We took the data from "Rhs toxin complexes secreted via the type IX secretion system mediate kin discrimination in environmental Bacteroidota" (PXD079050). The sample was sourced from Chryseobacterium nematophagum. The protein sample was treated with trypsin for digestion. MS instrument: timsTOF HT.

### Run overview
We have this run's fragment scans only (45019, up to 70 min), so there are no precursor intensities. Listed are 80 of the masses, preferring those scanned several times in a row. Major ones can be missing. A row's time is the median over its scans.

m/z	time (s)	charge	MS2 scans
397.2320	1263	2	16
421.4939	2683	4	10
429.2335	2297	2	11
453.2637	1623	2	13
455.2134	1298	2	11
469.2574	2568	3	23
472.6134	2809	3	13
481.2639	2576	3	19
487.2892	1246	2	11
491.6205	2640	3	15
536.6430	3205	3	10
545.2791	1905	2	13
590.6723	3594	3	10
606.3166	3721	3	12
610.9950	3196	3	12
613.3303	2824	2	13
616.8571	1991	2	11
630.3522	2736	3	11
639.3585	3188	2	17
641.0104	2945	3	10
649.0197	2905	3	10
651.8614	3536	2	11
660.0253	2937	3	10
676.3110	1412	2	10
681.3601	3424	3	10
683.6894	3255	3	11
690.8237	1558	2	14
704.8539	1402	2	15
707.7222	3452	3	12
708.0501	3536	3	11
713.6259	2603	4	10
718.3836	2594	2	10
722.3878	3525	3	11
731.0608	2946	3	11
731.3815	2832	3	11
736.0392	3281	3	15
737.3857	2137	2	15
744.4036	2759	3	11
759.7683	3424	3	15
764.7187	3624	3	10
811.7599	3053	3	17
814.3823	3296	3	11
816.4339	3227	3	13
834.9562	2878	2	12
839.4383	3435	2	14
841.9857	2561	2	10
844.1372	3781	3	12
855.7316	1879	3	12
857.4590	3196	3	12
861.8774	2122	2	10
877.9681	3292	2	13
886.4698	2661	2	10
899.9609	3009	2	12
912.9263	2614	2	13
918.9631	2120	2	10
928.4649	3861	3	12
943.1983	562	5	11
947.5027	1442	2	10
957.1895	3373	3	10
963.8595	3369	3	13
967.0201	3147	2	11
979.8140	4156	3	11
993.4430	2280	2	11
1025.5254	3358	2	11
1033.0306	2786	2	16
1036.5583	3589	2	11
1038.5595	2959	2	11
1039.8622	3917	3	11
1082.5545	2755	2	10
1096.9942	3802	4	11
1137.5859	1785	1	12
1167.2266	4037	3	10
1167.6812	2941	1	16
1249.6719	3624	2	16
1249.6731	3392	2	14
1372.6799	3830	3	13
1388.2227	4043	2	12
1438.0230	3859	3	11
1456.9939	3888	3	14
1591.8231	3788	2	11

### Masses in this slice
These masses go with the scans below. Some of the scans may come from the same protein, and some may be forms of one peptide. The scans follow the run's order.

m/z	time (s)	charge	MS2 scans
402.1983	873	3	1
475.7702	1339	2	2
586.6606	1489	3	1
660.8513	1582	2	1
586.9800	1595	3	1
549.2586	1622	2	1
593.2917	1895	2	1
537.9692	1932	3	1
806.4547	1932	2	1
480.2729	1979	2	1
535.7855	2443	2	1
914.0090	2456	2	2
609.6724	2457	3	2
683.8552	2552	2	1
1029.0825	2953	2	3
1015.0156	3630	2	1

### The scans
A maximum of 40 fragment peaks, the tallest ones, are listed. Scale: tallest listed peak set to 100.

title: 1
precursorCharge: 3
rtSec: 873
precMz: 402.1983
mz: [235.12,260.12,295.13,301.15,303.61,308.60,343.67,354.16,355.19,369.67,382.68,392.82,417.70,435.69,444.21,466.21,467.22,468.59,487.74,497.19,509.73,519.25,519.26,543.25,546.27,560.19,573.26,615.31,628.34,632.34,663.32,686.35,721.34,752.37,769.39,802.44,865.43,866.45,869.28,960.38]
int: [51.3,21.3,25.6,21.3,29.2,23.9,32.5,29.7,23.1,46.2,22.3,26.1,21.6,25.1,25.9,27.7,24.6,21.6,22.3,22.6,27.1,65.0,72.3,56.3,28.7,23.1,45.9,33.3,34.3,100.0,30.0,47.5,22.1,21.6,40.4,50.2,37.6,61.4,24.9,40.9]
Fragment assignments:
- y5, 519.26
- y6, 632.34
- y7, 769.39
- y8, 866.45
- b5, 573.26
- b6, 686.35
- b6^2+, 343.67
- b8^2+, 444.21
- y3-17, 301.15
- y6-17, 615.31
- y7-17, 752.37
- b8-17^2+, 435.69
- PHLSNN internal, 663.32
Possible sequences:
1. NSHPHLSNNGK, probability 99%

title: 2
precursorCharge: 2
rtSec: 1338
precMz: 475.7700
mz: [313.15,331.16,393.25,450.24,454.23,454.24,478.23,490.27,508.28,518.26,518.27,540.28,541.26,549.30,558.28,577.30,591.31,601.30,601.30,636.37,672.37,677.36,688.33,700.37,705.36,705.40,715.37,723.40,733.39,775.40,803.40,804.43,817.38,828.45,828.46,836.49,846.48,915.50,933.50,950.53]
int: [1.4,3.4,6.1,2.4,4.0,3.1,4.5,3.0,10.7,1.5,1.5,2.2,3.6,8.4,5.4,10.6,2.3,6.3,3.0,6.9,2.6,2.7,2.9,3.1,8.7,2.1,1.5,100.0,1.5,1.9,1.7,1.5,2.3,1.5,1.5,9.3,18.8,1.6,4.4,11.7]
Fragment assignments:
- y3, 393.25
- y4, 508.28
- y5, 636.37
- y6, 723.40
- y7, 836.49
- b5, 558.28
- b6, 705.36
- b7, 804.43
- y4-18, 490.27
- y6-18, 705.40
- b5-18, 540.28
- b5-17, 541.26
- b6-17, 688.33
- a6, 677.36
- p, 950.53
- SKD-18 internal, 313.15
- SKD internal, 331.16
- SKDF internal, 478.23
Possible sequences:
1. NISKDFVK, probability 99%

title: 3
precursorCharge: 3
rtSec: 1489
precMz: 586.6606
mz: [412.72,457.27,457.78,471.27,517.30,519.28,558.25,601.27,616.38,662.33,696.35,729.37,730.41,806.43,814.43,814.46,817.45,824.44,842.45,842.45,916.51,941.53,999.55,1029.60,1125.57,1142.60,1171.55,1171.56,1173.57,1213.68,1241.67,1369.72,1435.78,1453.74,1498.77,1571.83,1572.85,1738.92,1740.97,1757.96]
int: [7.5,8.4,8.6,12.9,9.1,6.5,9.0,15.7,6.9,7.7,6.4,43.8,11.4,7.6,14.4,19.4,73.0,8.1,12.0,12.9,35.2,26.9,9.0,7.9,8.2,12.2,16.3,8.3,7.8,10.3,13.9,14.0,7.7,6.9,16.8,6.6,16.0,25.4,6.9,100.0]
Fragment assignments:
- y4, 517.30
- y5, 616.38
- y6, 730.41
- y7, 817.45
- y8, 916.51
- y9, 1029.60
- y12, 1435.78
- y13, 1572.85
- b5, 601.27
- b6, 729.37
- b7, 842.45
- b8, 941.53
- b8^2+, 471.27
- b10, 1142.60
- b11, 1241.67
- b12, 1369.72
- b13, 1498.77
- b14^2+, 806.43
- b7-18, 824.44
- b7-18^2+, 412.72
- b10-17, 1125.57
- a7, 814.46
- a11, 1213.68
- p, 1757.96
Possible sequences:
1. KGHYDKIVSNVQEIK, probability 99%

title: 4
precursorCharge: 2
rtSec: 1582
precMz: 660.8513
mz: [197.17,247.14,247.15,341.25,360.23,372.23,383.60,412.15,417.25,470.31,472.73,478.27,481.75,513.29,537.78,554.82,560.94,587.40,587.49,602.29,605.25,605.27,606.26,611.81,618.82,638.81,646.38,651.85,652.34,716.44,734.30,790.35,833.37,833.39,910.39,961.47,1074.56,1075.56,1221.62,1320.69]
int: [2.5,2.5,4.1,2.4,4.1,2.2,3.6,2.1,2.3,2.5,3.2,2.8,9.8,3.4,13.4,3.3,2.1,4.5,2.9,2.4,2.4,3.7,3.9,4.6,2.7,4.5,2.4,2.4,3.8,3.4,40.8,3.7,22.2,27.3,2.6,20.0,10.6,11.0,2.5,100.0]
Fragment assignments:
- y5, 605.27
- y6, 734.30
- y7, 833.37
- y8, 961.47
- y9, 1074.56
- y9^2+, 537.78
- y10, 1221.62
- b2, 247.15
- b3, 360.23
- b5, 587.40
- b6, 716.44
- y8-17^2+, 472.73
- b4-18, 470.31
- p-18^2+, 651.85
- p-17^2+, 652.34
- p, 1320.69
- y9 iso1, 1075.56
Possible sequences:
1. VFLKVENNSDR, probability 99%

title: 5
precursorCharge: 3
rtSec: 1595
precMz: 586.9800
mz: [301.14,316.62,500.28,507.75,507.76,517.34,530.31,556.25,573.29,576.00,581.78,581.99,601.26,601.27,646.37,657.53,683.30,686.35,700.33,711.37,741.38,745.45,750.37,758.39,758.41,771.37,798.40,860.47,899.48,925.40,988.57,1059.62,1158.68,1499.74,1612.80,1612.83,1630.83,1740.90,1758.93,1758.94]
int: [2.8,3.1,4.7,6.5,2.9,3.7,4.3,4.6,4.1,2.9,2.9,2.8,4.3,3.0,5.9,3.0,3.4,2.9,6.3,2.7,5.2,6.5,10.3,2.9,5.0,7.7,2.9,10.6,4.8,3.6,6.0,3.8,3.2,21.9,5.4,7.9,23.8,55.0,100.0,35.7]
Fragment assignments: no assignments
Possible sequences: unknown

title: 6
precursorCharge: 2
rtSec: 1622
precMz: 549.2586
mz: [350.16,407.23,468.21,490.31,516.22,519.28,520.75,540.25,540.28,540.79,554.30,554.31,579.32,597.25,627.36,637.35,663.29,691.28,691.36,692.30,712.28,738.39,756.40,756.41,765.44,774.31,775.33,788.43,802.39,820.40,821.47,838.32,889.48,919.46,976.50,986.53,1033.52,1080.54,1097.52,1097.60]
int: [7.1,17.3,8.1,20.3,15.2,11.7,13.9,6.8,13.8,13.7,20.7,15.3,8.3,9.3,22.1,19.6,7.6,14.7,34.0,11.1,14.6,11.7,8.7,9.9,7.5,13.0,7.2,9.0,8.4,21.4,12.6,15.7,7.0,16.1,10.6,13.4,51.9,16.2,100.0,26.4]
Fragment assignments:
- y3, 407.23
- y4, 554.30
- y5, 691.36
- y6, 820.40
- y8^2+, 520.75
- b6, 691.28
- b7, 838.32
- y4-64, 490.31
- y5-64, 627.36
- y6-64, 756.40
- y6-18, 802.39
- y7-64, 919.46
- a6, 663.29
- p-18^2+, 540.25
Possible sequences:
1. GGYEHFM(+15.99)LK, probability 99%

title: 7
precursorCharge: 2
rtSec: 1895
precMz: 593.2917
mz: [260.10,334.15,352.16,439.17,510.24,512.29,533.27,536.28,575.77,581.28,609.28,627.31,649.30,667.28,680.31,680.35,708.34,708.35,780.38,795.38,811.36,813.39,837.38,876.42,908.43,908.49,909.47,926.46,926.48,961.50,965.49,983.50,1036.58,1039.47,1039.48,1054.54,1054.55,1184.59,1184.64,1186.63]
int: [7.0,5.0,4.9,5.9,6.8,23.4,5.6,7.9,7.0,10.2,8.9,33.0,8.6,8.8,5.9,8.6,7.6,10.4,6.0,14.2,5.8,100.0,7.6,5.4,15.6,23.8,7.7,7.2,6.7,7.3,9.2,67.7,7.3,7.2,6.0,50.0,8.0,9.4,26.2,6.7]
Fragment assignments:
- y4, 512.29
- y5, 627.31
- y6, 813.39
- y7, 926.46
- y8, 983.50
- y9, 1054.54
- b3, 260.10
- b7, 811.36
- b9, 1039.47
- y6-18, 795.38
- y8-18, 965.49
- DHV internal, 352.16
Possible sequences:
1. MAGIWDHVEK, probability 99%

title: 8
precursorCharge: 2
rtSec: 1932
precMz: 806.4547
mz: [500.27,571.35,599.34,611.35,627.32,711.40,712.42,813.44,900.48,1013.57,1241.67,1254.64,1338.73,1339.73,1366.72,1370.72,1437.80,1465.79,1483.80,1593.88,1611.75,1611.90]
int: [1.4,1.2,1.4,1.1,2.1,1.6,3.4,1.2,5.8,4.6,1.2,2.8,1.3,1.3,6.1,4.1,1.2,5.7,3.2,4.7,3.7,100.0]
Fragment assignments:
- y5, 611.35
- y7, 813.44
- y8, 900.48
- y9, 1013.57
- y11, 1241.67
- y12, 1370.72
- y13, 1483.80
- b4, 500.27
- b5, 599.34
- b6, 712.42
- b11^2+, 627.32
- b12, 1366.72
- b13, 1465.79
- a5, 571.35
- a12, 1338.73
- a13, 1437.80
- p, 1611.90
- a12 iso1, 1339.73
Possible sequences:
1. KIEEVLSTTHDLVK, probability 99%

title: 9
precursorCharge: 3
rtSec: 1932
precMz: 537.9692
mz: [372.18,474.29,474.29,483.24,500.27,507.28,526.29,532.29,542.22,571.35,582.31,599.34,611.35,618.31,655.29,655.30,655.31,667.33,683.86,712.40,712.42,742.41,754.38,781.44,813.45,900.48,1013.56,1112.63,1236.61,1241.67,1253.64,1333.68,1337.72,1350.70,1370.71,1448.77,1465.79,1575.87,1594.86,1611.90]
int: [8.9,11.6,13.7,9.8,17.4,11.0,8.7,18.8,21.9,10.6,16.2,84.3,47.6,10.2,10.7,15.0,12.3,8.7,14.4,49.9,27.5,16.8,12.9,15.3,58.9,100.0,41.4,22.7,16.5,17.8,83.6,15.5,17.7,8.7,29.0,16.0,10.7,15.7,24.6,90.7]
Same neutral mass as scan 8, in a different charge state and at about the same time. Recurring here: that scan's b6, b13, y5, y7, y8, y9, y11 and y12.
Fragment assignments:
- y4, 474.29
- y5, 611.35
- y6, 712.40
- y7, 813.45
- y8, 900.48
- y9, 1013.56
- y9^2+, 507.28
- y10, 1112.63
- y11, 1241.67
- y12, 1370.71
- y13^2+, 742.41
- b4, 500.27
- b5, 599.34
- b6, 712.42
- b11, 1253.64
- b12^2+, 683.86
- b13, 1465.79
- b4-17, 483.24
- b5-17, 582.31
- b7-18, 781.44
- b11-17, 1236.61
- b11-18^2+, 618.31
- b13-17, 1448.77
- a5, 571.35
- p-17^3+, 532.29
- p, 1611.90
- IEE internal, 372.18
Possible sequences:
1. KIEEVLSTTHDLVK, probability 99%

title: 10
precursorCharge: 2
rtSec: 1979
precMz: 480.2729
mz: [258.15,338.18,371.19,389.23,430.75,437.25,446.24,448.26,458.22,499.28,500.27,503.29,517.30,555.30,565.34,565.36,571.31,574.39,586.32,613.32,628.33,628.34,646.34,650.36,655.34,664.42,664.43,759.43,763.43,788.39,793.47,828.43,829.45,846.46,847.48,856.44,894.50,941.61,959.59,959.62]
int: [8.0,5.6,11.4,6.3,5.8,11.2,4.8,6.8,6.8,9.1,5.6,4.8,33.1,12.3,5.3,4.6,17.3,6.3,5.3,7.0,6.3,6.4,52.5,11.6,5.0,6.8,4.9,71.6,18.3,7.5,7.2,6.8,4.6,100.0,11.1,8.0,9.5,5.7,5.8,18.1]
Fragment assignments:
- y3, 389.23
- y4, 517.30
- y5, 646.34
- y6, 759.43
- y7, 846.46
- b5, 571.31
- y2-18, 258.15
- y4-18, 499.28
- y4-17, 500.27
- y5-18, 628.33
- LEQ internal, 371.19
- SLEQ internal, 458.22
Possible sequences:
1. LSLEQIEK, probability 99%
Likely interfering peptide: KEHLVEATNTEVKVYR, charge 4, m/z 479.76; its peaks: y2 338.18, y3 437.25, y4 565.34, y5 664.42, y7 894.50

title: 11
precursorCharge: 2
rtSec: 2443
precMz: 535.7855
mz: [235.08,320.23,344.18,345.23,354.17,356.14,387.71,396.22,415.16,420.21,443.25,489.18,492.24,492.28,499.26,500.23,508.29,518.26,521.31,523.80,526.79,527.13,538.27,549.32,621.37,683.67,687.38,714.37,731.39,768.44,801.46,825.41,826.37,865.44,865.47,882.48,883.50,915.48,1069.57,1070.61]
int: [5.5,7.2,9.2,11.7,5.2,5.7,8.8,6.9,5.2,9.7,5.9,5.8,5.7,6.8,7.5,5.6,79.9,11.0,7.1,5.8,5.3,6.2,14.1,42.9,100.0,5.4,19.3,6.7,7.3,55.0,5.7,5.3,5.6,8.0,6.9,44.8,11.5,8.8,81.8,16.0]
Fragment assignments:
- y3, 345.23
- y4, 508.29
- y5, 621.37
- y6, 768.44
- y7, 882.48
- NFLY internal, 538.27
Possible sequences:
1. STNFLYLGR, probability 99%

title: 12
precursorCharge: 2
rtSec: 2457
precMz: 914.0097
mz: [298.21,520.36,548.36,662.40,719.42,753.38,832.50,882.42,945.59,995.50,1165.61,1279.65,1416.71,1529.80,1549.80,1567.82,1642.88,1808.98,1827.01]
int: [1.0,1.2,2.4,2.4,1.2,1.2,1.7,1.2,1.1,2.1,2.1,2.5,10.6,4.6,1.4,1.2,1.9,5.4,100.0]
Fragment assignments:
- y6, 753.38
- y7, 882.42
- y8, 995.50
- y10, 1165.61
- y11, 1279.65
- y12, 1416.71
- y13, 1529.80
- y14, 1642.88
- b3, 298.21
- b5, 548.36
- b6, 662.40
- b7, 719.42
- b8, 832.50
- b9, 945.59
- b14, 1567.82
- b14-18, 1549.80
- a5, 520.36
- p, 1827.01
Possible sequences:
1. IAIIHNGIIENYDTIK, probability 99%

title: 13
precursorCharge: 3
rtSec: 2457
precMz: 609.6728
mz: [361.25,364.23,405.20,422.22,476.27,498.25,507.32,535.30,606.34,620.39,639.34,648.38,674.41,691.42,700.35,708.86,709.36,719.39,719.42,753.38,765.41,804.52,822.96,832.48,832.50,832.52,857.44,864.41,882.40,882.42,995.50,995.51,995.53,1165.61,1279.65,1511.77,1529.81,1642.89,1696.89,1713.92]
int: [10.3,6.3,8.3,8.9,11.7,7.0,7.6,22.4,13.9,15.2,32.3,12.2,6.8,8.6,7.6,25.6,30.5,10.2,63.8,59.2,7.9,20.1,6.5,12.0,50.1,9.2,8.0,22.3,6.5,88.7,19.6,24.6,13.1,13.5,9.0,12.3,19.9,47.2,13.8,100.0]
The same neutral mass as scan 12, in a different charge state and at about the same time. Recurring here: that scan's b8, y6, y7, y8, y10, y11, y13 and y14.
Fragment assignments:
- y3, 361.25
- y4, 476.27
- y5, 639.34
- y6, 753.38
- y7, 882.42
- y8, 995.51
- y8^2+, 498.25
- y10, 1165.61
- y11, 1279.65
- y12^2+, 708.86
- y13, 1529.81
- y13^2+, 765.41
- y14, 1642.89
- y15, 1713.92
- b7, 719.42
- b8, 832.50
- y7-18, 864.41
- y12-17^2+, 700.35
- y13-18, 1511.77
- y15-17, 1696.89
- a7, 691.42
- a8, 804.52
- IIH internal, 364.23
- IHNG internal, 422.22
- y12^2+ iso1, 709.36
Possible sequences:
1. IAIIHNGIIENYDTIK, probability 99%

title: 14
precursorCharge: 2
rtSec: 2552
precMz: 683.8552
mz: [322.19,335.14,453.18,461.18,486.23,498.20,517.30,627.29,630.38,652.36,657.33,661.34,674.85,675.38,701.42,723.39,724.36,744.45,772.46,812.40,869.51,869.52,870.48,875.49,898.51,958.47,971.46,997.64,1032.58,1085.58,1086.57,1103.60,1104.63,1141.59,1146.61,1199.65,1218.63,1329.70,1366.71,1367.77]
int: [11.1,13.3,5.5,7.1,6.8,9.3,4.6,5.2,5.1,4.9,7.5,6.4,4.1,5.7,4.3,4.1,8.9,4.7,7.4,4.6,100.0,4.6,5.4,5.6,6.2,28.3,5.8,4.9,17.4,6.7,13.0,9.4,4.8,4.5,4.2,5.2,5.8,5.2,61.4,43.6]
Fragment assignments:
- y5, 517.30
- y6, 630.38
- y7, 701.42
- y8, 772.46
- y9, 869.51
- y10, 1032.58
- y11, 1146.61
- b3, 335.14
- b4, 498.20
- p-18^2+, 674.85
- p, 1366.71
Possible sequences:
1. GYNYPAALEGALK, probability 99%

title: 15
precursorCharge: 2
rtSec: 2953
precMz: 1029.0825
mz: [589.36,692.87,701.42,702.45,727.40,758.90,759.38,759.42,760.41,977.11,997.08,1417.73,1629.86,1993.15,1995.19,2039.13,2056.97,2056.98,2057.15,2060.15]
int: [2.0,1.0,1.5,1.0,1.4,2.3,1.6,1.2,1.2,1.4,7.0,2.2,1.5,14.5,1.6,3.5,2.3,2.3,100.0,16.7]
Fragment assignments:
- b13, 1417.73
- b14^2+, 758.90
- b15, 1629.86
- p-64^2+, 997.08
- p, 2057.15
Possible sequences:
1. HGPIALIDENM(+15.99)PIVIIAPK, probability 60%

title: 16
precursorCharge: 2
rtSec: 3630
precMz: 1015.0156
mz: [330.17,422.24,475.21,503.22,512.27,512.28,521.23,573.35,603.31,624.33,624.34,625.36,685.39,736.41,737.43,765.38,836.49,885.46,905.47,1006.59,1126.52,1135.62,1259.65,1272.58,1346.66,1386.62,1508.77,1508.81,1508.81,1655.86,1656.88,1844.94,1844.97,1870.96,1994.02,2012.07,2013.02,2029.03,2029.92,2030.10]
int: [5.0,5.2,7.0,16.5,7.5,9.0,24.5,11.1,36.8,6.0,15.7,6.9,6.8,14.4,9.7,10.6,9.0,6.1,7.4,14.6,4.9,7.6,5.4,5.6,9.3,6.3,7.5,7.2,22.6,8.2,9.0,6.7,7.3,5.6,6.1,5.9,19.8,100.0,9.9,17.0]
Fragment assignments:
- y4, 422.24
- y6, 624.33
- y7, 737.43
- y8, 836.49
- y10, 1006.59
- y11, 1135.62
- y14, 1508.81
- y15, 1655.86
- y16^2+, 885.46
- y17, 1870.96
- b5, 521.23
- b5-18, 503.22
- p, 2029.03
Possible sequences:
1. GTTNFPFEEGIVLTTGFAK, probability 99%

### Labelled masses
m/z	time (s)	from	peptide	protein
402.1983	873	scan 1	NSHPHLSNNGK	glmS
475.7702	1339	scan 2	NISKDFVK	glmS
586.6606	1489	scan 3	KGHYDKIVSNVQEIK	glmS
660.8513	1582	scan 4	VFLKVENNSDR	Ribosome-associated translation inhibitor RaiA (A0A3M7L9B3)
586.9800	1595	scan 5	unlabelled	-
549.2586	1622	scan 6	GGYEHFM(+15.99)LK	glmS
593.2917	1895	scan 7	MAGIWDHVEK	glmS
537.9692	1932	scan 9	KIEEVLSTTHDLVK	glmS
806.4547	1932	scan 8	KIEEVLSTTHDLVK	glmS
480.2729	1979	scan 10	LSLEQIEK	glmS
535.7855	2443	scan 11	STNFLYLGR	glmS
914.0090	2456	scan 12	IAIIHNGIIENYDTIK	glmS
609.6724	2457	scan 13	IAIIHNGIIENYDTIK	glmS
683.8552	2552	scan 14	GYNYPAALEGALK	glmS
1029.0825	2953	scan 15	HGPIALIDENM(+15.99)PIVIIAPK (uncertain)	glmS, if the peptide is right
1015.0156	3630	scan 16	GTTNFPFEEGIVLTTGFAK	Gliding motility-associated C-terminal domain-containing protein (A0A3M7L7L9)

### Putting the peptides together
- Scans 1, 2, 3, 6, 7, 8, 9, 10, 11, 12, 13 and 14: 10 peptides of Glutamine--fructose-6-phosphate aminotransferase [isomerizing] (glmS, A0A3M7L8C3). These scans cover residues 85-111, 245-261, 287-296, 451-494 and 532-546 of its 617 residues. Scan 15 may belong here too.